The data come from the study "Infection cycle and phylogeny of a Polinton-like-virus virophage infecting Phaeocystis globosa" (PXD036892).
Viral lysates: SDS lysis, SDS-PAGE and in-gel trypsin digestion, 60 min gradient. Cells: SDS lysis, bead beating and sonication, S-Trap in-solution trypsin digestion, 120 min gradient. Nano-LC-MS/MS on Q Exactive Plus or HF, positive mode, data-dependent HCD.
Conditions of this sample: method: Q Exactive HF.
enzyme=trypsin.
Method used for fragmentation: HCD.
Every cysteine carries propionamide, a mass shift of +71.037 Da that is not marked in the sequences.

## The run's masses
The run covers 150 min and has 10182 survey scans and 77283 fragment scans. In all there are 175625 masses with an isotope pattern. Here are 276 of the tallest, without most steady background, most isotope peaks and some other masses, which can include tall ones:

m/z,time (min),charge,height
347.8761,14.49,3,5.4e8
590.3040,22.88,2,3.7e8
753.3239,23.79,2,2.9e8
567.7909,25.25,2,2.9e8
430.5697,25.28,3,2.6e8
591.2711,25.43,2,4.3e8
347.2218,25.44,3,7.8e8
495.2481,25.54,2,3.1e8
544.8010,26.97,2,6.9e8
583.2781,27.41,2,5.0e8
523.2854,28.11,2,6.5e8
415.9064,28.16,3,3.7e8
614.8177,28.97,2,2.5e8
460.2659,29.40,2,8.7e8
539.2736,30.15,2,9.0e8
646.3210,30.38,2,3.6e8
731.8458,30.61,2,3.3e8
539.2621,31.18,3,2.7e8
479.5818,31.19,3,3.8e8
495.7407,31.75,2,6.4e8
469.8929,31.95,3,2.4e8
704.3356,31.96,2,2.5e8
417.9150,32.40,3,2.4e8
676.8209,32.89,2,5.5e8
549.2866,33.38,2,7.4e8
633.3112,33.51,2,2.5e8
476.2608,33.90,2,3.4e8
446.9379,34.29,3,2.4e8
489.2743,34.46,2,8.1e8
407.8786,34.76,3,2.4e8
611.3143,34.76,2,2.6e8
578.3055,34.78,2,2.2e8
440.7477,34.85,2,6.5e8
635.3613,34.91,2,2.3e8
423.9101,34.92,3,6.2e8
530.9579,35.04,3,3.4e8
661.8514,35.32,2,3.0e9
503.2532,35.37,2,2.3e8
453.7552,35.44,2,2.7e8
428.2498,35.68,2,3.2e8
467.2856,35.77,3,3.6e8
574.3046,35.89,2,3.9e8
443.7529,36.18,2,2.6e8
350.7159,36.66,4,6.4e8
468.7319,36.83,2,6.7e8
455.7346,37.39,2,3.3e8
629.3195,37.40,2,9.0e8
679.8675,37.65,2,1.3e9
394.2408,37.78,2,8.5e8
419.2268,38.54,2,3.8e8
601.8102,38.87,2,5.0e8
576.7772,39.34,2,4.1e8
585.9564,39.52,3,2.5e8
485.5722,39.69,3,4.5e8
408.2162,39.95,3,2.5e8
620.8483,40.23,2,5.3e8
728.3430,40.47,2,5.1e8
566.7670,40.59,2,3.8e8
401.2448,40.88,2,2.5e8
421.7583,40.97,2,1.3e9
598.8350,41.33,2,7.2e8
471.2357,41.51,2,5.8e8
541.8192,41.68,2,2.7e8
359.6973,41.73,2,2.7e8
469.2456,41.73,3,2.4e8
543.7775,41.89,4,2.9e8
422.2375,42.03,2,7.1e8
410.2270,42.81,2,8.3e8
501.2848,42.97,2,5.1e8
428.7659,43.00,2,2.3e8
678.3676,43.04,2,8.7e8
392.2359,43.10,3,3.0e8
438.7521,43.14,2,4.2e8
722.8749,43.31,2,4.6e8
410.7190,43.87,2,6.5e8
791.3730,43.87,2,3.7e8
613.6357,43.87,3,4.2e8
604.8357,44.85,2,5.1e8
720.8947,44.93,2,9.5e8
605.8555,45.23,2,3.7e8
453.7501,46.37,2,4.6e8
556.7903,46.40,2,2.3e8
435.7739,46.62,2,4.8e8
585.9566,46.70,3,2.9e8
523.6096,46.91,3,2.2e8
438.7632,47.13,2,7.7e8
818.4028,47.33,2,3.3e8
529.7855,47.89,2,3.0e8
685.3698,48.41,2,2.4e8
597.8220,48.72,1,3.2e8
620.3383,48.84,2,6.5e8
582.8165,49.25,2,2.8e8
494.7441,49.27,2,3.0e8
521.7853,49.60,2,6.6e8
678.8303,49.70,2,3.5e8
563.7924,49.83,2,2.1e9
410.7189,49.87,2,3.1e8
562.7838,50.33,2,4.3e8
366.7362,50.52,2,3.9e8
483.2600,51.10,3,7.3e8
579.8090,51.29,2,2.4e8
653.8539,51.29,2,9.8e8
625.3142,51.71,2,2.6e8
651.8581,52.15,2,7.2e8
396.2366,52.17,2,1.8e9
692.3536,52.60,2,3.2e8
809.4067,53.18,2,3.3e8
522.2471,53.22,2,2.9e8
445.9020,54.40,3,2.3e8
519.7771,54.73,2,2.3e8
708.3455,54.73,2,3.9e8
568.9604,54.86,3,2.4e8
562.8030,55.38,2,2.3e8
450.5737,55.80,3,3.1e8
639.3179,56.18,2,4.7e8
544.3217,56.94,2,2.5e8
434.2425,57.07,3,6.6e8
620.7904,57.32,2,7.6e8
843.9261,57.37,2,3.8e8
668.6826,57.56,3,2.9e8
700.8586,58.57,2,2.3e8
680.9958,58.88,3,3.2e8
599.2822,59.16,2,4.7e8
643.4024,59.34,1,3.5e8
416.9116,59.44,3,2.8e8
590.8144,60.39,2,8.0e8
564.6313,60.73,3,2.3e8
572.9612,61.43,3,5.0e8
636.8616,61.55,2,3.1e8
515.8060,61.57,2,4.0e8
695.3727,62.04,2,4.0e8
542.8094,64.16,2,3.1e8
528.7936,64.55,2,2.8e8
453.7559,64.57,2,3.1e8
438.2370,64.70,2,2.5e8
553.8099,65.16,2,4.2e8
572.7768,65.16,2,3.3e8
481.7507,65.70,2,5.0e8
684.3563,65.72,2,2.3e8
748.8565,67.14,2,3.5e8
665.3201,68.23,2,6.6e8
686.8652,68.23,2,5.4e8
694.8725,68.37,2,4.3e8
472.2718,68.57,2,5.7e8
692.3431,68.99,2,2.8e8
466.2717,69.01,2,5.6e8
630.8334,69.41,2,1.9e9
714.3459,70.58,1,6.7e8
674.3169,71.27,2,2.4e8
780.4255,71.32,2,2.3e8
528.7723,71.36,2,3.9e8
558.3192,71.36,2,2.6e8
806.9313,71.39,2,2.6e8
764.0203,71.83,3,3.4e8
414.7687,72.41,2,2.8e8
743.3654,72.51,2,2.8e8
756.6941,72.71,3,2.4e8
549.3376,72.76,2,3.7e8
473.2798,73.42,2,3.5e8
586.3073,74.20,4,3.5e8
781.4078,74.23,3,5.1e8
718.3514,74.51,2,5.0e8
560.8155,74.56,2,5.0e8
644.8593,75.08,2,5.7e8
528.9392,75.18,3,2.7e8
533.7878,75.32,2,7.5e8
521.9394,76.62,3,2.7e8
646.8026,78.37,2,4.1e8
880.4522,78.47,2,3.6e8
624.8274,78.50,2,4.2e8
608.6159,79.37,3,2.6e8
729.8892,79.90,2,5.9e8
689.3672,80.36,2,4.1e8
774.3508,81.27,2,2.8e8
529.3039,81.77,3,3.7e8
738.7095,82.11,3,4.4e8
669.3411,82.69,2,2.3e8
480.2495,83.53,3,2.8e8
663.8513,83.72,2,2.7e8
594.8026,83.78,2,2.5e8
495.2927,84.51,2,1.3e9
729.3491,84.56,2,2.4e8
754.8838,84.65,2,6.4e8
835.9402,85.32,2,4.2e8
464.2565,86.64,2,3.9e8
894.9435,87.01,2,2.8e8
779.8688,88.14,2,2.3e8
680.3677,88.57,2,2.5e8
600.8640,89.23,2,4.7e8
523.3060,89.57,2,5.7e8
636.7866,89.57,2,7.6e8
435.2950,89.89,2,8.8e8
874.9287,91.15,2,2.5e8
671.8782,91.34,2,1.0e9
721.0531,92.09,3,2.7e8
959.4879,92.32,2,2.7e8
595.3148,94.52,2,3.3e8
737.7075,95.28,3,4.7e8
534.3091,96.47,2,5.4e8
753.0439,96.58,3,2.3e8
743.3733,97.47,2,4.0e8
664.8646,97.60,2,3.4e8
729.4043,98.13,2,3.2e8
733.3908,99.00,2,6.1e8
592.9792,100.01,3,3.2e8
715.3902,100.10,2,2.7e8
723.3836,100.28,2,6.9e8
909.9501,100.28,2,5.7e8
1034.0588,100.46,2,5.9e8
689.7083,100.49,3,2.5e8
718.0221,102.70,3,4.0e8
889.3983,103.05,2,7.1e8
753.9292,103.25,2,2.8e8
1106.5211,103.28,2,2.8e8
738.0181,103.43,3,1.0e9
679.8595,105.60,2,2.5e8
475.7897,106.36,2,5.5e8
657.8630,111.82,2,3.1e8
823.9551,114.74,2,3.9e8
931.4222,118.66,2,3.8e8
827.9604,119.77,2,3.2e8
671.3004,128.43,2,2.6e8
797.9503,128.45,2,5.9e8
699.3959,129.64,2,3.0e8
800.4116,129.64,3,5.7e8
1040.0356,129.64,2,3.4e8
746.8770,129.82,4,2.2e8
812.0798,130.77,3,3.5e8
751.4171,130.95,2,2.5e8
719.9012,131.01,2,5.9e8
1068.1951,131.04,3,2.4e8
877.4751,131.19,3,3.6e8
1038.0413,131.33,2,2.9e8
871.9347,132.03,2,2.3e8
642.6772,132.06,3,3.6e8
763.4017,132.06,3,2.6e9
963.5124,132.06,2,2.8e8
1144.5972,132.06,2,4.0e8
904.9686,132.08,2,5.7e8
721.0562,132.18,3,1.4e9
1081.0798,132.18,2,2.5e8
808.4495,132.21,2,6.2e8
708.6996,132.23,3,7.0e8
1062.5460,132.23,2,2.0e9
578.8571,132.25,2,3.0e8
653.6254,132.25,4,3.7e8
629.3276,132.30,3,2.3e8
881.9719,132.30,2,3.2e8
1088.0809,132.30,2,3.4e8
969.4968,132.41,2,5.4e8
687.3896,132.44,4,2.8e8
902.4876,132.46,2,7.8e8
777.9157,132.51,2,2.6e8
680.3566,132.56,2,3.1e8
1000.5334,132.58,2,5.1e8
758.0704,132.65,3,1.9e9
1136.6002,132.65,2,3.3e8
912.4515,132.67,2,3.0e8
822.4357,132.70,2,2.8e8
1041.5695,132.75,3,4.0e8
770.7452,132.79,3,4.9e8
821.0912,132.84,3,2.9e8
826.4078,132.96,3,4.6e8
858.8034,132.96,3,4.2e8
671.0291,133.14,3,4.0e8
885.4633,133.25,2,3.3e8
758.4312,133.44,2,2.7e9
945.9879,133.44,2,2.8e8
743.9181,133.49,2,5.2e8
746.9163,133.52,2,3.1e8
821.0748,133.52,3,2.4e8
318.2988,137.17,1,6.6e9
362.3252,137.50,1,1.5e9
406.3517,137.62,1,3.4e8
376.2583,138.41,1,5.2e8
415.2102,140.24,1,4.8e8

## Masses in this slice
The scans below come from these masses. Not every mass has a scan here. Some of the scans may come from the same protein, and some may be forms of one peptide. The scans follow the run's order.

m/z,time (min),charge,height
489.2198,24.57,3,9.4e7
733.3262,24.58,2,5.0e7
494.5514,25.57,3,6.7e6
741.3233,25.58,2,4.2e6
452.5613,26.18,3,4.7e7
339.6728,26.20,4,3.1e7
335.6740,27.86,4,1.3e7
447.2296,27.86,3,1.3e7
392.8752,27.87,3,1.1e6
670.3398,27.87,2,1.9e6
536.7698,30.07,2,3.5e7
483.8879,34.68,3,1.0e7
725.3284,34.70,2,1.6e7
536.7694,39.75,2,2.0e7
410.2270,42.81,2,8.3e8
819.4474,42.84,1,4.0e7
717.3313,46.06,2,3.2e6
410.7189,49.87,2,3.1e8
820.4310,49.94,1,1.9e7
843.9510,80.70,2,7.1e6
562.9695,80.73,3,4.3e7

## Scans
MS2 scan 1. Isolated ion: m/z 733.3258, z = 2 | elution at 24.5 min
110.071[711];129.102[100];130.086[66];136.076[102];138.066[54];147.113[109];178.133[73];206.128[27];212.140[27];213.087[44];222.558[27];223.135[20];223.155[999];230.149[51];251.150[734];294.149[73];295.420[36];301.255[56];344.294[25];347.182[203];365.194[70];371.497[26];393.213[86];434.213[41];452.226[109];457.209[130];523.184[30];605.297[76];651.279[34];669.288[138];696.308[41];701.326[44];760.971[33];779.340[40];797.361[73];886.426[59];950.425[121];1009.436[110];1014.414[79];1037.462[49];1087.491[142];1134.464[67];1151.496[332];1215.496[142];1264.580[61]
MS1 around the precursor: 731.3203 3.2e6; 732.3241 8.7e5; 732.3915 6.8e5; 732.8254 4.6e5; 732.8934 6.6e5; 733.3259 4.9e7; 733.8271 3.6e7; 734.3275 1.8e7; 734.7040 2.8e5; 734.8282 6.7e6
Proposed sequence: HINSPM[+15.9949]TPDYM[+15.9949]K
Confidence: confident, 99%
Explained peaks: a2 at 223.155, b2 at 251.150, imm(H) at 110.071, y10-CH4SO at 1151.496, b3-H2O at 347.182, y10 at 1215.496, y5 at 669.288, y3 at 457.209, y8-CH4SO at 950.425, b9 at 1009.436, y1 at 147.113, b4 at 452.226, imm(Y) at 136.076, y1-H2O at 129.102, y3-CH4SO at 393.213, y8 at 1014.414, b7 at 797.361, y2 at 294.149, b3 at 365.194, y1-NH3 at 130.086, y11-CH4SO at 1264.580, y2-CH4SO at 230.149, y9-CH4SO at 1037.462, precursor-CH4SO++ at 701.326, PD internal at 213.087, b4-H2O at 434.213, b6 at 696.308, b7-H2O at 779.340, y5-H2O at 651.279, PDYM[+15.9949] internal at 523.184

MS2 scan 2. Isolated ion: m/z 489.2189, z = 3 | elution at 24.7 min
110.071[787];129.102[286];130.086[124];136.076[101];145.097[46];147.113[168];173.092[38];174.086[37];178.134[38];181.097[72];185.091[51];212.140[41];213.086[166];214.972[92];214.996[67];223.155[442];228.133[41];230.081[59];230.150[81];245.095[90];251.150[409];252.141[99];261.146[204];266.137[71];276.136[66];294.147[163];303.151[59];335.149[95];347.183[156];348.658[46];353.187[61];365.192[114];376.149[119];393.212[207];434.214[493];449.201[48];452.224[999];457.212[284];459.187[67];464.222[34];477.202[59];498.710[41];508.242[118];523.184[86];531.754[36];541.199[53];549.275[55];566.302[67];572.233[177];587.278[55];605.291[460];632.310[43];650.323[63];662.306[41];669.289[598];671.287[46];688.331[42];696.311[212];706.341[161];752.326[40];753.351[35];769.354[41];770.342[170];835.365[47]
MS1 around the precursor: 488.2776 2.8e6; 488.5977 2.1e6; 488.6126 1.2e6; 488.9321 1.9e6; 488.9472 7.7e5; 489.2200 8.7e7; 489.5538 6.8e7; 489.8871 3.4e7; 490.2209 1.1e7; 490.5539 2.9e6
The same neutral mass as scan 1, in a different charge state and at about the same time. Recurring here: that scan's b2, b3, b4, b6, y1, y2, y3 and y5.
Proposed sequence: HINSPM[+15.9949]TPDYM[+15.9949]K
Confidence: confident, 99%
Explained peaks: b4 at 452.224, imm(H) at 110.071, y5 at 669.289, b4-H2O at 434.214, y5-CH4SO at 605.291, a2 at 223.155, b2 at 251.150, y1-H2O at 129.102, y3 at 457.212, b6 at 696.311, y3-CH4SO at 393.212, y4 at 572.233, y6 at 770.342, y1 at 147.113, PD internal at 213.086, y2 at 294.147, y6-CH4SO at 706.341, b3-H2O at 347.183, y1-NH3 at 130.086, PDY internal at 376.149, y4-CH4SO at 508.242, b3 at 365.192, imm(Y) at 136.076, y5++ at 335.149, PM[+15.9949] internal at 245.095, PDYM[+15.9949] internal at 523.184, y2-CH4SO at 230.150, b5-H2O++ at 266.137, y7++ at 459.187, y2-H2O at 276.136, y5-CH4SO++ at 303.151, b5 at 549.275, SP internal at 185.091, b6++ at 348.658, b6-CH4SO at 632.310, y8-H2O++ at 498.710, IN internal at 228.133, y6-H2O at 752.326

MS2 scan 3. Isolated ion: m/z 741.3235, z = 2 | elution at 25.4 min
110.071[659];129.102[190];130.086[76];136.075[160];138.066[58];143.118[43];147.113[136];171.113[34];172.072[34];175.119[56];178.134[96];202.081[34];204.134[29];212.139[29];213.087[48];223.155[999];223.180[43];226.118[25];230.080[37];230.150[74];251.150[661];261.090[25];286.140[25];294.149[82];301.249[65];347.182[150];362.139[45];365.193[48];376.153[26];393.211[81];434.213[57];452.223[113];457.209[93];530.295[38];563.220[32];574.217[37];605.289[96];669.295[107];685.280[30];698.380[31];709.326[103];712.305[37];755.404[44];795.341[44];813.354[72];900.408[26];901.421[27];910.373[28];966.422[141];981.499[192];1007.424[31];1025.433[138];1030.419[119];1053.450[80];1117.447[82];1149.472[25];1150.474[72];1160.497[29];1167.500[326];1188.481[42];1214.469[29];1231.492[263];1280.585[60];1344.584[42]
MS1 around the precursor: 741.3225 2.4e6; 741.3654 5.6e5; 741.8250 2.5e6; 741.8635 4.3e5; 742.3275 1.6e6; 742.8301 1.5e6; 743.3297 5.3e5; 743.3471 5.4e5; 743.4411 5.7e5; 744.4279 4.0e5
Compared with scan 1, this peptide measures about 16.00 Da heavier. Recurring here: scan 1's b2, b3, b4, y1, y2, y3 and y5. Moved by the same mass: that scan's b6 to 712.305, b7 to 813.354, b9 to 1025.433, y8 to 1030.419, y10 to 1231.492.
Proposed sequence: HINSPM[+31.9898]TPDYM[+15.9949]K
Confidence: probable, 90%
Explained peaks: a2 at 223.155, b2 at 251.150, imm(H) at 110.071, y10-CH4SO at 1167.500, y10 at 1231.492, y1-H2O at 129.102, imm(Y) at 136.075, b3-H2O at 347.182, y8-CH4SO at 966.422, b9 at 1025.433, y1 at 147.113, y8 at 1030.419, b4 at 452.223, y5 at 669.295, precursor-CH4SO++ at 709.326, y5-CH4SO at 605.289, y3 at 457.209, y9 at 1117.447, y2 at 294.149, y3-CH4SO at 393.211, y9-CH4SO at 1053.450, y1-NH3 at 130.086, y2-CH4SO at 230.150, b7 at 813.354, y11-CH4SO at 1280.585, b4-H2O at 434.213, b3 at 365.193, PD internal at 213.087, PM[+31.9898]T internal at 362.139, b7-H2O at 795.341, y11 at 1344.584, b6 at 712.305, PM[+31.9898]TPD internal at 574.217, NS internal at 202.081, b9-H2O at 1007.424, y10-NH3 at 1214.469, PM[+31.9898] internal at 261.090

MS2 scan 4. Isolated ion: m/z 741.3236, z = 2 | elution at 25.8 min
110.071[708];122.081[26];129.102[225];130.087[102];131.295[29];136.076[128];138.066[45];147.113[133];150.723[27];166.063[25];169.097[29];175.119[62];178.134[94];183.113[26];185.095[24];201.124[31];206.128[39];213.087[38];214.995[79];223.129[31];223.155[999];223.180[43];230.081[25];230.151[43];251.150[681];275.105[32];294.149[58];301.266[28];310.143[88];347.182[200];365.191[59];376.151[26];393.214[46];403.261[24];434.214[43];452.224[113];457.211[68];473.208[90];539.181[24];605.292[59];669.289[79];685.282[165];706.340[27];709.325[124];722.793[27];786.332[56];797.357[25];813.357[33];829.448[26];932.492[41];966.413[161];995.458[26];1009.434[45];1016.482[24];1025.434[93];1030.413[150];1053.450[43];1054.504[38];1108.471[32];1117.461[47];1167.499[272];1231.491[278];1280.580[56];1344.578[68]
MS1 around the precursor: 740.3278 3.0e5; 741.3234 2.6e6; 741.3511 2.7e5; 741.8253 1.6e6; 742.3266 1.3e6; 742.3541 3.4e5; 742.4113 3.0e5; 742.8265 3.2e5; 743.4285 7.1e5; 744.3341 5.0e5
The same precursor as scan 3 and at about the same time. A modification may sit on another residue here, which would move the fragments between the two sites. Recurring here: that scan's b2, b3, b4, y1, y8, y9, y10 and y11.
Proposed sequence: HINSPM[+15.9949]TPDYM[+31.9898]K
Confidence: probable, 85%
Explained peaks: a2 at 223.155, imm(H) at 110.071, b2 at 251.150, y10 at 1231.491, y10-CH4SO at 1167.499, y1-H2O at 129.102, b3-H2O at 347.182, y5 at 685.282, y8 at 1030.413, y1 at 147.113, imm(Y) at 136.076, precursor-CH4SO++ at 709.325, b4 at 452.224, y1-NH3 at 130.087, y3 at 473.208, y2 at 310.143, y11 at 1344.578, b3 at 365.191, y6 at 786.332, y11-CH4SO at 1280.580, y9 at 1117.461, b9 at 1009.434, y9-CH4SO at 1053.450, b4-H2O at 434.214, PD internal at 213.087, PDY internal at 376.151, b7 at 797.357, PDYM[+31.9898] internal at 539.181

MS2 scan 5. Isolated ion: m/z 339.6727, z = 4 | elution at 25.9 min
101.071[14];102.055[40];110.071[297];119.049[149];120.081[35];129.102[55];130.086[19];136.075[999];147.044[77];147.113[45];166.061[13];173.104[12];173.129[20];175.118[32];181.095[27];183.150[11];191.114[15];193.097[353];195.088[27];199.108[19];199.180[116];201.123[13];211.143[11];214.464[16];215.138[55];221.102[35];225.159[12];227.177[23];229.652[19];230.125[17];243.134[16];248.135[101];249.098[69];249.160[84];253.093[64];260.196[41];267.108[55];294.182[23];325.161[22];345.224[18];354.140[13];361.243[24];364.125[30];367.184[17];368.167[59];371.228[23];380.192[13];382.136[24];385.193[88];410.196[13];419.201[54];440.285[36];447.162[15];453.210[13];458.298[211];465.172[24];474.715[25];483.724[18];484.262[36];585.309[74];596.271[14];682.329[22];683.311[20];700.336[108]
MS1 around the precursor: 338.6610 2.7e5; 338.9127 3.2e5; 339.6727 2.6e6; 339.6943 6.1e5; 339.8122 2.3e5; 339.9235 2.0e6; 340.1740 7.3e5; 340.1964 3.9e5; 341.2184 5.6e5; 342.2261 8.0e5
Proposed sequence: no reliable match

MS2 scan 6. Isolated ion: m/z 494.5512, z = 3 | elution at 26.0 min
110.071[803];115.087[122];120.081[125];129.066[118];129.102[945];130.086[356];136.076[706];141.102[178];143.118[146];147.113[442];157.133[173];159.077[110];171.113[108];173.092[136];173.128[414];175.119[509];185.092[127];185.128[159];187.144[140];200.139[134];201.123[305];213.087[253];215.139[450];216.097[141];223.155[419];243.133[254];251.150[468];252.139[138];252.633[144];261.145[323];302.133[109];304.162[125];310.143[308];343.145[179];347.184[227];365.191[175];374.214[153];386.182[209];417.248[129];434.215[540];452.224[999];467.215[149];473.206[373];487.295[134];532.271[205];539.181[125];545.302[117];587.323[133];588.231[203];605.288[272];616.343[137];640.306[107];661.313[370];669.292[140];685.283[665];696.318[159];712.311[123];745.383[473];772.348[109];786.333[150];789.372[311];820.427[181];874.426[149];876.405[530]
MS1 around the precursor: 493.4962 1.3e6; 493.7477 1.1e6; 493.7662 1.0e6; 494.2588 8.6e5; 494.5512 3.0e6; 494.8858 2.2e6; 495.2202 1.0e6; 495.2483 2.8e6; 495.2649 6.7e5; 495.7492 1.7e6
The same neutral mass as scan 3, in a different charge state. A modification may sit on another residue here, which would move the fragments between the two sites. Recurring here: scan 3's b2, b3, b4 and y1.
Proposed sequence: HINSPM[+15.9949]TPDYM[+31.9898]K
Confidence: probable, 85%
Runners-up: HINSP[+15.9949]MTPDYM[+31.9898]K (unlikely, 5%)
Explained peaks, taking the likeliest candidate: b4 at 452.224, y1-H2O at 129.102, imm(H) at 110.071, imm(Y) at 136.076, y5 at 685.283, b4-H2O at 434.215, b8-H2O at 876.405, b2 at 251.150, y1 at 147.113, a2 at 223.155, y3 at 473.206, y1-NH3 at 130.086, y2 at 310.143, PD internal at 213.087, b3-H2O at 347.184, y4 at 588.231, y5++ at 343.145, b3 at 365.191, b6 at 696.318, y6 at 786.333, SP internal at 185.092, PDYM[+31.9898] internal at 539.181

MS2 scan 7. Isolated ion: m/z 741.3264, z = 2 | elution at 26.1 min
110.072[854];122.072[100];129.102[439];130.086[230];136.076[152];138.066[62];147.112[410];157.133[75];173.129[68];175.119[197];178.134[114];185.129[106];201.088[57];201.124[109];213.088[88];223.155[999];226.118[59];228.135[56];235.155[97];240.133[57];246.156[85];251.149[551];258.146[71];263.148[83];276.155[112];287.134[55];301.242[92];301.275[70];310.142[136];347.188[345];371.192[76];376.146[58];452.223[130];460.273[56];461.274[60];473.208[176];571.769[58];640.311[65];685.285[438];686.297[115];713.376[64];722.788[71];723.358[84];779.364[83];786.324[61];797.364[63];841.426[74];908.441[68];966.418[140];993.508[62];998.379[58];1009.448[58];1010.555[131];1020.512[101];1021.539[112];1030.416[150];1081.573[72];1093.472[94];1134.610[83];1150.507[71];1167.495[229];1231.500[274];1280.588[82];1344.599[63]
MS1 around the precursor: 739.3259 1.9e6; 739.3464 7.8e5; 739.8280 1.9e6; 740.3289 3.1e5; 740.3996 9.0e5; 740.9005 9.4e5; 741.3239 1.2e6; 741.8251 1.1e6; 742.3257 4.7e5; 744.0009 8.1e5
Same precursor as scan 4 and at about the same time. The peaks in common include scan 4's y1, y2, y3, y5, y6, y8, y10 and y11.
Proposed sequence: HINSPM[+15.9949]TPDYM[+31.9898]K
Confidence: likely, 80%
Runners-up: HINSP[+15.9949]MTPDYM[+31.9898]K (unlikely, 5%)
Explained peaks, taking the likeliest candidate: a2 at 223.155, imm(H) at 110.072, b2 at 251.149, y1-H2O at 129.102, y5 at 685.285, y1 at 147.112, b3-H2O at 347.188, y10 at 1231.500, y1-NH3 at 130.086, y10-CH4SO at 1167.495, y3 at 473.208, imm(Y) at 136.076, y8 at 1030.416, y8-CH4SO at 966.418, y2 at 310.142, b4 at 452.223, PD internal at 213.088, b7-H2O at 779.364, y11-CH4SO at 1280.588, y11 at 1344.599, b7 at 797.364, y6 at 786.324, b9 at 1009.448, IN internal at 228.135

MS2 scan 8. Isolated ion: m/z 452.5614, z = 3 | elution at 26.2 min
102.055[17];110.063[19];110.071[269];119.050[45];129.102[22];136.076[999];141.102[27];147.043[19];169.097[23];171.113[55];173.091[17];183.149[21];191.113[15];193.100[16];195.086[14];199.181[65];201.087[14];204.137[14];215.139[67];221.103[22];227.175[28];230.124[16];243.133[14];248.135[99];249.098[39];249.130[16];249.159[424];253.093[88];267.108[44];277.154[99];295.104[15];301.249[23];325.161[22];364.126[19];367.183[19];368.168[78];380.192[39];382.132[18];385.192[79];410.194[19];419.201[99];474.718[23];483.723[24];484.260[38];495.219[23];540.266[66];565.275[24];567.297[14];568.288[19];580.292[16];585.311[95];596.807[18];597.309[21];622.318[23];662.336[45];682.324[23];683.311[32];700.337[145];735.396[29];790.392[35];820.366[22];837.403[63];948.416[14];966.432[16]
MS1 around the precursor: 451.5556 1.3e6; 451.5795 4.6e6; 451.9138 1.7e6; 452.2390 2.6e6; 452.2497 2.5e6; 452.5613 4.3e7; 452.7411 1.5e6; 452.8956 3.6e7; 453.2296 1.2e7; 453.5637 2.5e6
Proposed sequence: unknown

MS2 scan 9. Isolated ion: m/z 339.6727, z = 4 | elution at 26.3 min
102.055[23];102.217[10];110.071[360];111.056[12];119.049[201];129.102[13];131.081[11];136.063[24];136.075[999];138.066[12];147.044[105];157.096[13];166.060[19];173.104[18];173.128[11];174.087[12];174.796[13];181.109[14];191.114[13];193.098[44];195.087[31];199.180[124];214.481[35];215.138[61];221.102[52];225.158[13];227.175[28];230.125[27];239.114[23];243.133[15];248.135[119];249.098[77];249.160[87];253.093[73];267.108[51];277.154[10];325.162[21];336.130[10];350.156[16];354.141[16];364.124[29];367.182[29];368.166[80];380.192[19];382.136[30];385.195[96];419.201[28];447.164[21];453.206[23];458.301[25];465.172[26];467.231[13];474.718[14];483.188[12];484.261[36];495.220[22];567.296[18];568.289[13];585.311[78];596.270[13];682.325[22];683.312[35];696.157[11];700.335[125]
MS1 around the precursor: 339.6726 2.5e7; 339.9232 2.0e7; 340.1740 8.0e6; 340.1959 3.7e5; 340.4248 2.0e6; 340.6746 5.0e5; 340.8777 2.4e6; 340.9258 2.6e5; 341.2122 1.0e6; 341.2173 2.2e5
Proposed sequence: not identified

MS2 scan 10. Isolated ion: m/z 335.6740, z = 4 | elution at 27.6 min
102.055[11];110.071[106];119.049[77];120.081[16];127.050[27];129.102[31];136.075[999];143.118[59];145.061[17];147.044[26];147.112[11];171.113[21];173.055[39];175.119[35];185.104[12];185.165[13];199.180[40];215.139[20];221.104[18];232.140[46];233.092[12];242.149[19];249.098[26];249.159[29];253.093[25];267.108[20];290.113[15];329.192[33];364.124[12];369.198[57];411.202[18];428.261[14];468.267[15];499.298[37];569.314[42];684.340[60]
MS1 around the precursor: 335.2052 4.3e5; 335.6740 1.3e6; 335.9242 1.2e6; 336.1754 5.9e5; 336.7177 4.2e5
Proposed sequence: YLLEHDTVHGR
Confidence: confident, 99%
Explained peaks: imm(Y) at 136.075, imm(H) at 110.071, y6 at 684.340, y3 at 369.198, y2 at 232.140, y5 at 569.314, y1 at 175.119, a2 at 249.159, EH-H2O internal at 249.098, HD internal at 253.093, EH internal at 267.108, y7++ at 411.202, y4 at 468.267, y3++ at 185.104, imm(E) at 102.055

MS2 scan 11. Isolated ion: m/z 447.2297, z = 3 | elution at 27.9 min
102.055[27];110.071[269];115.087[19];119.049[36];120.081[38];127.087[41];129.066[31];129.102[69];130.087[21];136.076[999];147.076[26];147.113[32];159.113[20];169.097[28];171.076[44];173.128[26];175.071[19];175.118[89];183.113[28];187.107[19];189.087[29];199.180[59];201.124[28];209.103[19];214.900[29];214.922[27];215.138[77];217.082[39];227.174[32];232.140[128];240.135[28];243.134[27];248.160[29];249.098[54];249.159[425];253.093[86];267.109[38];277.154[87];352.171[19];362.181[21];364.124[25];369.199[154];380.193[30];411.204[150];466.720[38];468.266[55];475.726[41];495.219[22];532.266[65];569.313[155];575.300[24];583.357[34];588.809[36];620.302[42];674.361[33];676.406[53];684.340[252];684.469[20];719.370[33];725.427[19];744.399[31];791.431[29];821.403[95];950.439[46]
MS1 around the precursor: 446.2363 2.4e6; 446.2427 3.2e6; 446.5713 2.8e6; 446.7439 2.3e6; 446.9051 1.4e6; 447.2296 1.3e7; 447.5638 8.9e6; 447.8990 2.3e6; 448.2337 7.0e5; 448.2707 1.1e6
Same neutral mass as scan 10, at another charge and at about the same time. Recurring here: that scan's y1, y2, y3, y4, y5, y6 and y7++.
Proposed sequence: YLLEHDTVHGR
Confidence: confident, 99%
Explained peaks: imm(Y) at 136.076, a2 at 249.159, imm(H) at 110.071, y6 at 684.340, y5 at 569.313, y3 at 369.199, y7++ at 411.204, y2 at 232.140, y7 at 821.403, y1 at 175.118, b2 at 277.154, HD internal at 253.093, LE-CO internal at 215.138, y9++ at 532.266, LL-CO internal at 199.180, y4 at 468.266, EH-H2O internal at 249.098, y8 at 950.439, y8++ at 475.726, DT internal at 217.082, y8-H2O++ at 466.720, EH internal at 267.109, y10++ at 588.809, LL internal at 227.174, LEH internal at 380.193, DT-CO internal at 189.087, TV-H2O internal at 183.113, TV internal at 201.124, imm(E) at 102.055, LE internal at 243.134, TV-CO internal at 173.128, LEHD internal at 495.219, LEH-H2O internal at 362.181, y3-NH3 at 352.171

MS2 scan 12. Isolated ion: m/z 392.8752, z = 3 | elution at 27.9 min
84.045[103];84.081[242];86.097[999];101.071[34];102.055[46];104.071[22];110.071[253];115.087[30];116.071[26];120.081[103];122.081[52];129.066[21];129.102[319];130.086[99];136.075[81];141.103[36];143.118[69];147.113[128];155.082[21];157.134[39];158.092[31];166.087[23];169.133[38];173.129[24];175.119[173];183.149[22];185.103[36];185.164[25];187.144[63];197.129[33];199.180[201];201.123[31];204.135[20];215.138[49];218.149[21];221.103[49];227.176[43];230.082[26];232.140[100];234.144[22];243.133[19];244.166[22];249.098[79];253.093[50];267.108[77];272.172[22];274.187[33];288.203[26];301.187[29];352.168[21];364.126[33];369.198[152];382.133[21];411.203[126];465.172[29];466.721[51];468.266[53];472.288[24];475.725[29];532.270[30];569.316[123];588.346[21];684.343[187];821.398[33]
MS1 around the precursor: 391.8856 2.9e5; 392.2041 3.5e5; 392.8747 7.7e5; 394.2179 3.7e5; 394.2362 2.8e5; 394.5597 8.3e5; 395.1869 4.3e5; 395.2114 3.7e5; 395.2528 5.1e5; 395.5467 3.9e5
Relative to scan 10, this peptide measures about 163.06 Da lighter. The two peak together, so the shorter may have broken off the longer in the ion source. Shared peaks include that scan's y1, y2, y3, y3++, y4, y5, y6 and y7++.
Proposed sequence: LLEHDTVHGR
Confidence: confident, 99%
Explained peaks: imm(L/I) at 86.097, imm(H) at 110.071, a2 at 199.180, y6 at 684.343, y1 at 175.119, y3 at 369.198, y7++ at 411.203, y5 at 569.316, imm(E-H2O) at 84.045, y2 at 232.140, EH-H2O internal at 249.098, EH internal at 267.108, y4 at 468.266, y8-H2O++ at 466.721, HD internal at 253.093, LE-CO internal at 215.138, imm(E) at 102.055, b2 at 227.176, y3++ at 185.103, y7 at 821.398, EHD-H2O internal at 364.126, y1-NH3 at 158.092, TV internal at 201.123, y9++ at 532.270, y8++ at 475.725, TV-CO internal at 173.129, y3-NH3 at 352.168, EHD internal at 382.133, LE internal at 243.133

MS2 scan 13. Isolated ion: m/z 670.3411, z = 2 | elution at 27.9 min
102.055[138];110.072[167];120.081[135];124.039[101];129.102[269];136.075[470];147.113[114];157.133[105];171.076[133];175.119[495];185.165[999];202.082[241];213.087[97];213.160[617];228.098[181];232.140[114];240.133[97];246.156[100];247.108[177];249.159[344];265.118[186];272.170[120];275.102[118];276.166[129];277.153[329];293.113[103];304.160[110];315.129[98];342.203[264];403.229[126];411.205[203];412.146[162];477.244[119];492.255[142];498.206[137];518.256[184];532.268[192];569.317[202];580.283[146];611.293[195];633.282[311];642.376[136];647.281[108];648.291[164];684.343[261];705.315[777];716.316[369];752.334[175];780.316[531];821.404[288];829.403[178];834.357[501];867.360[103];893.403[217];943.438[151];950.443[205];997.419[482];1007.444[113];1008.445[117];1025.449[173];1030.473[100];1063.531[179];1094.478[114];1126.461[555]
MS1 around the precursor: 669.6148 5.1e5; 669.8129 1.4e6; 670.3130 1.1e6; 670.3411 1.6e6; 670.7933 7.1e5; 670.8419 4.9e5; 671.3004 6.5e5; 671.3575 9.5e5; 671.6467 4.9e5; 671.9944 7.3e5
The same neutral mass as scan 11, at another charge and at about the same time. The peaks in common include scan 11's y1, y2, y5, y6, y7, y7++, y8 and y9++.
Proposed sequence: YLLEHDTVHGR
Confidence: confident, 99%
Explained peaks: y1 at 175.119, imm(Y) at 136.075, a2 at 249.159, b2 at 277.153, y7 at 821.404, y6 at 684.343, y8 at 950.443, y7++ at 411.205, y5 at 569.317, y9++ at 532.268, y9 at 1063.531, imm(H) at 110.072, imm(E) at 102.055, b8-H2O++ at 477.244, y2 at 232.140

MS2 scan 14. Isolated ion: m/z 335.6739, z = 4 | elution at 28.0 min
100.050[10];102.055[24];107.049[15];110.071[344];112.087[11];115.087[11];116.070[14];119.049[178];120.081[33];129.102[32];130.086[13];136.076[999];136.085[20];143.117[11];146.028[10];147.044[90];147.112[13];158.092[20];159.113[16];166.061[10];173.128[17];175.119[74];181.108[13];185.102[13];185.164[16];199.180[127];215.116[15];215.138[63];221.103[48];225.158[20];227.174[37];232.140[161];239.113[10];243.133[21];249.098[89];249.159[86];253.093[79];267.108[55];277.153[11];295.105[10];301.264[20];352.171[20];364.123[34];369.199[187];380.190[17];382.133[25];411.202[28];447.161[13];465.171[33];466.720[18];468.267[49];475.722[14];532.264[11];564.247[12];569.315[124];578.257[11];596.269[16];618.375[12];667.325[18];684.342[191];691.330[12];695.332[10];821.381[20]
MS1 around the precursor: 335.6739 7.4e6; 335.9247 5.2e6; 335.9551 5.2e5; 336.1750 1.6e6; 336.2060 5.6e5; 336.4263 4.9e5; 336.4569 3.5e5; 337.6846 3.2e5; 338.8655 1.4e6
The same precursor as scan 10 and at about the same time. The peaks in common include that scan's y1, y2, y3, y3++, y4, y5, y6 and y7++.
Proposed sequence: YLLEHDTVHGR
Confidence: confident, 99%
Explained peaks: imm(Y) at 136.076, imm(H) at 110.071, y6 at 684.342, y3 at 369.199, y2 at 232.140, LL-CO internal at 199.180, y5 at 569.315, EH-H2O internal at 249.098, a2 at 249.159, HD internal at 253.093, y1 at 175.119, LE-CO internal at 215.138, EH internal at 267.108, y4 at 468.267, LL internal at 227.174, EHD-H2O internal at 364.123, y7++ at 411.202, EHD internal at 382.133, imm(E) at 102.055, LE internal at 243.133, y3-NH3 at 352.171, y1-NH3 at 158.092, y8-H2O++ at 466.720, LEH internal at 380.190, y2-NH3 at 215.116, y8++ at 475.722, y3++ at 185.102, imm(R-NH3) at 112.087, b2 at 277.153, y9++ at 532.264, EH-CO internal at 239.113

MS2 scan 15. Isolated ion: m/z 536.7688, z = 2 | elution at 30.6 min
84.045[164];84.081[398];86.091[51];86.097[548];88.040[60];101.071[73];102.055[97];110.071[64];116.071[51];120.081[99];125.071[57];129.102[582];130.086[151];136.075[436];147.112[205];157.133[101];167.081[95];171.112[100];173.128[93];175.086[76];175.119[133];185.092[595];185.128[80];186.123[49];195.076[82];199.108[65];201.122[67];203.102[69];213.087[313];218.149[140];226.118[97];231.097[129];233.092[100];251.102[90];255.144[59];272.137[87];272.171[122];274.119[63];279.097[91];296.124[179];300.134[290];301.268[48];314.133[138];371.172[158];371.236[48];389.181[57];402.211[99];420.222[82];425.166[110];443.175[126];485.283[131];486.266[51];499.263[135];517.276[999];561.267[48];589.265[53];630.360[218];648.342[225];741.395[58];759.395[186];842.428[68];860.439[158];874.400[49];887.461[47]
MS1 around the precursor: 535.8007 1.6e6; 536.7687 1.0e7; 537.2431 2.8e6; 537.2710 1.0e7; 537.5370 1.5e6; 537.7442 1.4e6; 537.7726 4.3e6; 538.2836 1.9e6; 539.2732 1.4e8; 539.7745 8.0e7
Proposed sequence: DPTEIPW[+15.9949]AK
Confidence: likely, 75%
Explained peaks: y4 at 517.276, a2 at 185.092, y1-H2O at 129.102, imm(L/I) at 86.097, imm(K-NH3) at 84.081, b2 at 213.087, PW[+15.9949] internal at 300.134, y5 at 630.360, y1 at 147.112, y6 at 759.395, b3-H2O at 296.124, imm(E-H2O) at 84.045, y7 at 860.439, PW[+15.9949]A internal at 371.172, y1-NH3 at 130.086, y2 at 218.149, b3 at 314.133, y4-H2O at 499.263, TE internal at 231.097, b4 at 443.175, b4-H2O at 425.166, PT-CO internal at 171.112, y3-H2O at 402.211, imm(E) at 102.055, PW[+15.9949]-CO internal at 272.137, y3 at 420.222, b2-H2O at 195.076, TE-CO internal at 203.102, y7-H2O at 842.428, y2-NH3 at 201.122, PT internal at 199.108, W[+15.9949]A internal at 274.119, a1 at 88.040, y6-H2O at 741.395

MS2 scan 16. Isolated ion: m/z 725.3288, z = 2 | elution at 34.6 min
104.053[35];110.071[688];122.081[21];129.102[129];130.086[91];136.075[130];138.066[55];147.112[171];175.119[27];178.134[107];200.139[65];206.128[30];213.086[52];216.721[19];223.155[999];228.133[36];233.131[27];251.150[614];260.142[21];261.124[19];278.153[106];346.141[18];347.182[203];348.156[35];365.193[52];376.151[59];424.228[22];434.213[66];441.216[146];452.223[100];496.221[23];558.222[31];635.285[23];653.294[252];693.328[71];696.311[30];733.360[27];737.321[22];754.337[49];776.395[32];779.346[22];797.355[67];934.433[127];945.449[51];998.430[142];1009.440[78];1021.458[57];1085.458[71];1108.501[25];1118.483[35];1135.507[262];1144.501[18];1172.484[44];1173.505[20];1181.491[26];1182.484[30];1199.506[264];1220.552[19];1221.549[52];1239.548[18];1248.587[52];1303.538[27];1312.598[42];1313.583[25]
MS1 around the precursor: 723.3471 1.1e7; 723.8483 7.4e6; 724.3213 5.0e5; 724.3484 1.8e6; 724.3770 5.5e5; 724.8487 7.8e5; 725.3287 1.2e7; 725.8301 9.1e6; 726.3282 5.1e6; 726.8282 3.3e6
Relative to scan 2, the neutral mass is about 15.99 Da lighter. The peaks in common include scan 2's b2, b3, b4, b6 and y1. Moved by the same mass: scan 2's y2 to 278.153, y3 to 441.216, y5 to 653.294, y6 to 754.337.
Proposed sequence: HINSPM[+15.9949]TPDYMK
Confidence: confident, 99%
Explained peaks: a2 at 223.155, imm(H) at 110.071, b2 at 251.150, y10 at 1199.506, y10-CH4SO at 1135.507, y5 at 653.294, b3-H2O at 347.182, y1 at 147.112, y3 at 441.216, y8 at 998.430, imm(Y) at 136.075, y1-H2O at 129.102, y8-CH4SO at 934.433, y2 at 278.153, b4 at 452.223, y1-NH3 at 130.086, b9 at 1009.440, precursor-CH4SO++ at 693.328, y9 at 1085.458, b7 at 797.355, b4-H2O at 434.213, IN-CO internal at 200.139, PDY internal at 376.151, y9-CH4SO at 1021.458, y11-CH4SO at 1248.587, PD internal at 213.086, b3 at 365.193, y6 at 754.337, y11 at 1312.598, IN internal at 228.133, imm(M) at 104.053, PM[+15.9949]TPD internal at 558.222, y10-NH3 at 1182.484, b6 at 696.311, b7-CH4SO at 733.360, b11 at 1303.538, y10-H2O at 1181.491, b10-CH4SO at 1108.501, b9-H2O++ at 496.221, y5-H2O at 635.285, b7-H2O at 779.346, a4 at 424.228, y6-NH3 at 737.321, y2-H2O at 260.142, y2-NH3 at 261.124, b11-CH4SO at 1239.548, PM[+15.9949]T internal at 346.141

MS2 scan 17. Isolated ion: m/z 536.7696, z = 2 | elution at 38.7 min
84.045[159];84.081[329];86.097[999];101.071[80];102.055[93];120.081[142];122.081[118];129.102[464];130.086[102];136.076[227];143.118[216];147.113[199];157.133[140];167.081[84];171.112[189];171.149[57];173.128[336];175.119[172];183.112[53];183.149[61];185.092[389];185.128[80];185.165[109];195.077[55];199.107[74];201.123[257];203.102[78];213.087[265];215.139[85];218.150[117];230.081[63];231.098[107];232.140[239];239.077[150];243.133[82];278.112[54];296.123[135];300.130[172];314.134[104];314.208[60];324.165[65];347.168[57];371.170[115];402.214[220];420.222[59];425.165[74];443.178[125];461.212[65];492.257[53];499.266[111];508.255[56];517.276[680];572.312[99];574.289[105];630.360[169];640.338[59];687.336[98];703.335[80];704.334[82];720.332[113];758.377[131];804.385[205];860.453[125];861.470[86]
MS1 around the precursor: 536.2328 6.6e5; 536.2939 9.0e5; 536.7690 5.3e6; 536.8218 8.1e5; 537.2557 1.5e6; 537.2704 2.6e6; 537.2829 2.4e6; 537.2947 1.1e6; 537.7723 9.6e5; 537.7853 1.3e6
Proposed sequence: DPTEIPW[+15.9949]AK
Confidence: likely, 75%
Explained peaks: imm(L/I) at 86.097, y4 at 517.276, y1-H2O at 129.102, a2 at 185.092, imm(K-NH3) at 84.081, b2 at 213.087, y2-NH3 at 201.123, y3-H2O at 402.214, y1 at 147.113, y5 at 630.360, imm(E-H2O) at 84.045, b3-H2O at 296.123, b4 at 443.178, y7 at 860.453, y2 at 218.150, PW[+15.9949]A internal at 371.170, y4-H2O at 499.266, b3 at 314.134, y1-NH3 at 130.086, imm(E) at 102.055, b4-H2O at 425.165, y3 at 420.222, b2-H2O at 195.077

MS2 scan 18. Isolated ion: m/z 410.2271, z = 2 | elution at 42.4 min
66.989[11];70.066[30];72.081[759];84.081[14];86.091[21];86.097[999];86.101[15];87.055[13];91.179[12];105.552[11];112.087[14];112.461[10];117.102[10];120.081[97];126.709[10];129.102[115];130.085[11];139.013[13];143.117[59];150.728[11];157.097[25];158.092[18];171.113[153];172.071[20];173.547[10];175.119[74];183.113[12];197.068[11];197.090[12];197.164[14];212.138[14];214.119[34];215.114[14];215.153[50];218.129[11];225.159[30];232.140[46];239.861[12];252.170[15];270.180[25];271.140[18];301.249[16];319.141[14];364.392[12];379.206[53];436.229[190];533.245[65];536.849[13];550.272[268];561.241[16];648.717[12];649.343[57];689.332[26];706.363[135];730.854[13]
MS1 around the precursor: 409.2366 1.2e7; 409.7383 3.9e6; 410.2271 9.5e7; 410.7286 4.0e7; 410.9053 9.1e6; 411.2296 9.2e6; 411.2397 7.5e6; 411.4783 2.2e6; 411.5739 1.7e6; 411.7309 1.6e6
Proposed sequence: LGVNGFGR
Confidence: confident, 99%
Explained peaks: imm(L/I) at 86.097, imm(V) at 72.081, y5 at 550.272, y4 at 436.229, b2 at 171.113, y7 at 706.363, GV-CO internal at 129.102, imm(F) at 120.081, y1 at 175.119, y5-NH3 at 533.245, a2 at 143.117, y6 at 649.343, y3 at 379.206, y2 at 232.140, VN internal at 214.119, y7-NH3 at 689.332, GV internal at 157.097, b3 at 270.180, NG internal at 172.071, GVN internal at 271.140, y1-NH3 at 158.092, b3-H2O at 252.170, y2-NH3 at 215.114, imm(R-NH3) at 112.087, NGF internal at 319.141, imm(N) at 87.055

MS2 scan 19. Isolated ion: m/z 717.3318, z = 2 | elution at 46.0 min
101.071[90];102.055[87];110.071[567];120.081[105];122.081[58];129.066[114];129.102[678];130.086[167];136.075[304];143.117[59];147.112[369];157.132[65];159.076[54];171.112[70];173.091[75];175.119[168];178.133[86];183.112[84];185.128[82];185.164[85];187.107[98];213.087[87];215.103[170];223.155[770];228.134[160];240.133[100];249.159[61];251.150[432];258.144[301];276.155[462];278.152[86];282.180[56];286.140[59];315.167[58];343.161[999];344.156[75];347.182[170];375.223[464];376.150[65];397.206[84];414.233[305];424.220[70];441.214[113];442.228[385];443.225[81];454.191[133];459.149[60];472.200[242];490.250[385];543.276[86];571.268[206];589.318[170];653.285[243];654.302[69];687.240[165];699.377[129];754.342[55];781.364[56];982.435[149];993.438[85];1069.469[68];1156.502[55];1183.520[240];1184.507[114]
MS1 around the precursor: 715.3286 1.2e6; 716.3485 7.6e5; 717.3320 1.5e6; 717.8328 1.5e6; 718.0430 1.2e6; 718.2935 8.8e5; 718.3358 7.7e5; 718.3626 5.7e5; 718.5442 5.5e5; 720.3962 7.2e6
Against scan 16, this peptide measures about 15.99 Da lighter. Recurring here: that scan's b2, y1, y2, y3 and y6. Shifted by that mass: that scan's b7 to 781.364, b9 to 993.438, y8 to 982.435, y9 to 1069.469, y10 to 1183.520.
Proposed sequence: HINSPMTPDYMK
Confidence: confident, 99%
Explained peaks: a2 at 223.155, y1-H2O at 129.102, imm(H) at 110.071, b2 at 251.150, y1 at 147.112, imm(Y) at 136.075, y10 at 1183.520, b3-H2O at 347.182, y1-NH3 at 130.086, y8 at 982.435, y3 at 441.214, y2 at 278.152, b9 at 993.438, y9 at 1069.469, PDY internal at 376.150, INS internal at 315.167, b7 at 781.364, y6 at 754.342, b10 at 1156.502

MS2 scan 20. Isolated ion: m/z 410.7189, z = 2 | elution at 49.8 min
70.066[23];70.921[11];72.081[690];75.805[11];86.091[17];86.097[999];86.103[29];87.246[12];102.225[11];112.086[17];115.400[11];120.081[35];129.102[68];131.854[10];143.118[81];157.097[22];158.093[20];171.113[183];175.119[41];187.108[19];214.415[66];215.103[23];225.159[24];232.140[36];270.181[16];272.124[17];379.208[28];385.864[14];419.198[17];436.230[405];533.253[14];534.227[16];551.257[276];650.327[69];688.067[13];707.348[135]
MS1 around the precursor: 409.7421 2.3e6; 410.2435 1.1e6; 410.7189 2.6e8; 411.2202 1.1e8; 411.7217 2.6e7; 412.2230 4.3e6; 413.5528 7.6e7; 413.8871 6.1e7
Against scan 18, the neutral mass is about 0.98 Da heavier. The peaks in common include scan 18's b2, b3, y1, y2, y3 and y4. Moved by the same mass: that scan's y5 to 551.257, y6 to 650.327, y7 to 707.348.
Proposed sequence: LGVN[+0.9840]GFGR
Confidence: confident, 99%
Explained peaks: imm(L/I) at 86.097, imm(V) at 72.081, y4 at 436.230, y5 at 551.257, b2 at 171.113, y7 at 707.348, a2 at 143.118, y6 at 650.327, GV-CO internal at 129.102, y1 at 175.119, y2 at 232.140, imm(F) at 120.081, y3 at 379.208, VN[+0.9840] internal at 215.103, GV internal at 157.097, y1-NH3 at 158.093, VN[+0.9840]-CO internal at 187.108, imm(R-NH3) at 112.086, GVN[+0.9840] internal at 272.124, b3 at 270.181, y5-NH3 at 534.227

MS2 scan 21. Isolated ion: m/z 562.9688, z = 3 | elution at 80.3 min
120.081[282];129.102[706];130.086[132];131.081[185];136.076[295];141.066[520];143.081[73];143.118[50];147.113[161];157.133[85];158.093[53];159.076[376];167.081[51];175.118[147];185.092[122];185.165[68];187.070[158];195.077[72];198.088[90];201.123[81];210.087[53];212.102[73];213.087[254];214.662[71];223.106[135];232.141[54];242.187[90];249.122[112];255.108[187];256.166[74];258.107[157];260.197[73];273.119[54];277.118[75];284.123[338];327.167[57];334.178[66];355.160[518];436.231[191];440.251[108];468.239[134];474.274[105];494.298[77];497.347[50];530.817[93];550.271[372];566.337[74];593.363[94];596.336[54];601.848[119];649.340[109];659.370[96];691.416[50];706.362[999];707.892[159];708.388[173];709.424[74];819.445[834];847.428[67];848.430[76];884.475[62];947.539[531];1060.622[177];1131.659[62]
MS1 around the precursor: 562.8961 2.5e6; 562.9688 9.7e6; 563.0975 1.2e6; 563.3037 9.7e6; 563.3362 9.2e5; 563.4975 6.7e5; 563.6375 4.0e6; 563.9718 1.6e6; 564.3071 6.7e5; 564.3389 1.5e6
Compared with scan 18, this peptide measures about 867.44 Da heavier. Shared peaks include that scan's y1, y2, y4, y5, y6 and y7.
Proposed sequence: GTNADAPIKLGVNGFGR
Confidence: probable, 95%
Explained peaks: y7 at 706.362, y8 at 819.445, y9 at 947.539, b2-H2O at 141.066, ADAP internal at 355.160, b2 at 159.076, y5 at 550.271, DAP internal at 284.123, imm(F) at 120.081, y4 at 436.231, b3-H2O at 255.108, a2 at 131.081, y10 at 1060.622, y14++ isotope at 708.388, y14++ at 707.892, AD internal at 187.070, ADA internal at 258.107, y1 at 175.118, y6 at 649.340, y9++ at 474.274, y10++ at 530.817, IK internal at 242.187, y2 at 232.141, b3 at 273.119, y1-NH3 at 158.093

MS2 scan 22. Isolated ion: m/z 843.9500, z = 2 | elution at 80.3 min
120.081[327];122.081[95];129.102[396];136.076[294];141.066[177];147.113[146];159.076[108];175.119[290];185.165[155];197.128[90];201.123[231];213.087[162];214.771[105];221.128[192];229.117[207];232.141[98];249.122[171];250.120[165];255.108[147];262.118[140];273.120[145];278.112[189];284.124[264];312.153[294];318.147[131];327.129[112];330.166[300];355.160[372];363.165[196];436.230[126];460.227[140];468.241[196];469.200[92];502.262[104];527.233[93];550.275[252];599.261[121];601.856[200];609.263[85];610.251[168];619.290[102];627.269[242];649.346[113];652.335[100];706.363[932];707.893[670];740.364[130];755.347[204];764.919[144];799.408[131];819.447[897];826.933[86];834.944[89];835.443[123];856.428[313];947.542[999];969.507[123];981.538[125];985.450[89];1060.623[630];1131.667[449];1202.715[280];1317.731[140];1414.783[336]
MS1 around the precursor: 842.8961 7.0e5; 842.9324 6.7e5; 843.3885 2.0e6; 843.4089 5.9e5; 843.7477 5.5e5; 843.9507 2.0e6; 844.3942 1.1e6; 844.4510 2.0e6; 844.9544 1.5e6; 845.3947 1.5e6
The same neutral mass as scan 21, at another charge and at about the same time. Recurring here: that scan's y4, y5, y6, y7, y8, y9, y10 and y14++.
Proposed sequence: GTNADAPIKLGVNGFGR
Confidence: likely, 80%
Runners-up: GTNADPAIKLGVNGFGR (unlikely, 20%)
Explained peaks, taking the likeliest candidate: y9 at 947.542, y7 at 706.363, y8 at 819.447, y14++ at 707.893, y10 at 1060.623, ADAP internal at 355.160, y14 at 1414.783, imm(F) at 120.081, y1 at 175.119, DAP internal at 284.124, y5 at 550.275, b7 at 627.269, b2-H2O at 141.066, b7-NH3 at 610.251, b3-H2O at 255.108, b3 at 273.120, y15++ at 764.919, GFG internal at 262.118, b8 at 740.364, y4 at 436.230, b10 at 981.538, precursor-NH3++ at 835.443, y6 at 649.346, b4-NH3 at 327.129, b2 at 159.076, y2 at 232.141, precursor-H2O++ at 834.944, b7-H2O at 609.263

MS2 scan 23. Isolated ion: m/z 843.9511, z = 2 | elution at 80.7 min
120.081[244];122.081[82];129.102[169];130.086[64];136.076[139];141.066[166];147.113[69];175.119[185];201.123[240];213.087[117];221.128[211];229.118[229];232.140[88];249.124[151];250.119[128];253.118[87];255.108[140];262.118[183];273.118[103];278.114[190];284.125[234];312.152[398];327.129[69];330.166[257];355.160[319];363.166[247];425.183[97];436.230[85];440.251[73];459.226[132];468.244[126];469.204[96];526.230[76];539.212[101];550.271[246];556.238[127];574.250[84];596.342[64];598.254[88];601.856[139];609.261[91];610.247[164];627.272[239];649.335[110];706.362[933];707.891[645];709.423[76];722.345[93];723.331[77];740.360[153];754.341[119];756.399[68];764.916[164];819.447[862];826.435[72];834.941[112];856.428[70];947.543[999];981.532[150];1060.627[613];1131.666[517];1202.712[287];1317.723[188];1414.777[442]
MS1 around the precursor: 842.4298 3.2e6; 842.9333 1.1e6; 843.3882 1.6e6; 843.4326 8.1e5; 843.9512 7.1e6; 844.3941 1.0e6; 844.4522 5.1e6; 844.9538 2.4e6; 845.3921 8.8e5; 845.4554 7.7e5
Relative to scan 18, this peptide measures about 867.45 Da heavier. Shared peaks include that scan's y1, y2, y4, y5, y6 and y7.
Proposed sequence: GTNADPAIKLGVNGFGR
Confidence: possible, 60%
Runners-up: GTNADAPIKLGVNGFGR (unlikely, 15%)
Explained peaks, taking the likeliest candidate: y9 at 947.543, y7 at 706.362, y8 at 819.447, y14++ at 707.891, y10 at 1060.627, y11 at 1131.666, y14 at 1414.777, ADPA internal at 355.160, y5 at 550.271, imm(F) at 120.081, b7 at 627.272, ADP internal at 284.125, y1 at 175.119, GFG internal at 262.118, b2-H2O at 141.066, y15++ at 764.916, b7-NH3 at 610.247, b8 at 740.360, b10 at 981.532, b3-H2O at 255.108, b6 at 556.238, DP internal at 213.087, precursor-H2O++ at 834.941, y6 at 649.335, b3 at 273.118, b6-NH3 at 539.212, b8-H2O at 722.345, b7-H2O at 609.261, y2 at 232.140, y4 at 436.230, b8-NH3 at 723.331, b4-NH3 at 327.129, y15-NH3++ at 756.399

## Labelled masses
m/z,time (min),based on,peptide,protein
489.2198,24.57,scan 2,HINSPM[+15.9949]TPDYM[+15.9949]K,Glyceraldehyde-3-phosphate dehydrogenase (A0A7S0EMD8)
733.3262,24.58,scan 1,HINSPM[+15.9949]TPDYM[+15.9949]K,Glyceraldehyde-3-phosphate dehydrogenase (A0A7S0EMD8)
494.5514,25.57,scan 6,HINSPM[+15.9949]TPDYM[+31.9898]K (site uncertain),Glyceraldehyde-3-phosphate dehydrogenase (A0A7S0EMD8)
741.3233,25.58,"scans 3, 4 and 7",HINSPM[+31.9898]TPDYM[+15.9949]K,Glyceraldehyde-3-phosphate dehydrogenase (A0A7S0EMD8)
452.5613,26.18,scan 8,unknown,-
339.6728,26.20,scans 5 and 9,unknown,-
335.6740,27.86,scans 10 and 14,YLLEHDTVHGR,Glyceraldehyde-3-phosphate dehydrogenase (A0A7S0EMD8)
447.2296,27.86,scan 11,YLLEHDTVHGR,Glyceraldehyde-3-phosphate dehydrogenase (A0A7S0EMD8)
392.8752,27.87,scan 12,LLEHDTVHGR,Glyceraldehyde-3-phosphate dehydrogenase (A0A7S0EMD8)
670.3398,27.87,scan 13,YLLEHDTVHGR,Glyceraldehyde-3-phosphate dehydrogenase (A0A7S0EMD8)
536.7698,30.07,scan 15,DPTEIPW[+15.9949]AK (uncertain),"Glyceraldehyde-3-phosphate dehydrogenase (A0A7S0EMD8), if the peptide is right"
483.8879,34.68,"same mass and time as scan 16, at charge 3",HINSPM[+15.9949]TPDYMK,Glyceraldehyde-3-phosphate dehydrogenase (A0A7S0EMD8)
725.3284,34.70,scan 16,HINSPM[+15.9949]TPDYMK,Glyceraldehyde-3-phosphate dehydrogenase (A0A7S0EMD8)
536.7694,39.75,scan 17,DPTEIPW[+15.9949]AK (uncertain),"Glyceraldehyde-3-phosphate dehydrogenase (A0A7S0EMD8), if the peptide is right"
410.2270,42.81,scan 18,LGVNGFGR,Glyceraldehyde-3-phosphate dehydrogenase (A0A7S0EMD8)
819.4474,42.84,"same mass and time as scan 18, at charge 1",LGVNGFGR,Glyceraldehyde-3-phosphate dehydrogenase (A0A7S0EMD8)
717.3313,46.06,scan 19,HINSPMTPDYMK,Glyceraldehyde-3-phosphate dehydrogenase (A0A7S0EMD8)
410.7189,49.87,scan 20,LGVN[+0.9840]GFGR,Glyceraldehyde-3-phosphate dehydrogenase (A0A7S0EMD8)
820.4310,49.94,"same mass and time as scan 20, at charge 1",LGVN[+0.9840]GFGR,Glyceraldehyde-3-phosphate dehydrogenase (A0A7S0EMD8)
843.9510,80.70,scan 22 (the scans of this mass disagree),GTNADAPIKLGVNGFGR (uncertain),"Glyceraldehyde-3-phosphate dehydrogenase (A0A7S0EMD8), if the peptide is right"
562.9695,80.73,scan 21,GTNADAPIKLGVNGFGR,Glyceraldehyde-3-phosphate dehydrogenase (A0A7S0EMD8)

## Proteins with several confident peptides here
- Scans 1, 2, 3, 4, 6, 7, 10, 11, 12, 13, 14, 16, 18, 19, 20 and 21: 5 peptides of Glyceraldehyde-3-phosphate dehydrogenase (PANT1444_LOCUS10262, A0A7S0EMD8, Phaeocystis antarctica). These scans cover residues 19-35 and 54-76 of its 360 residues. Scans 15, 17 and 22 may belong here too.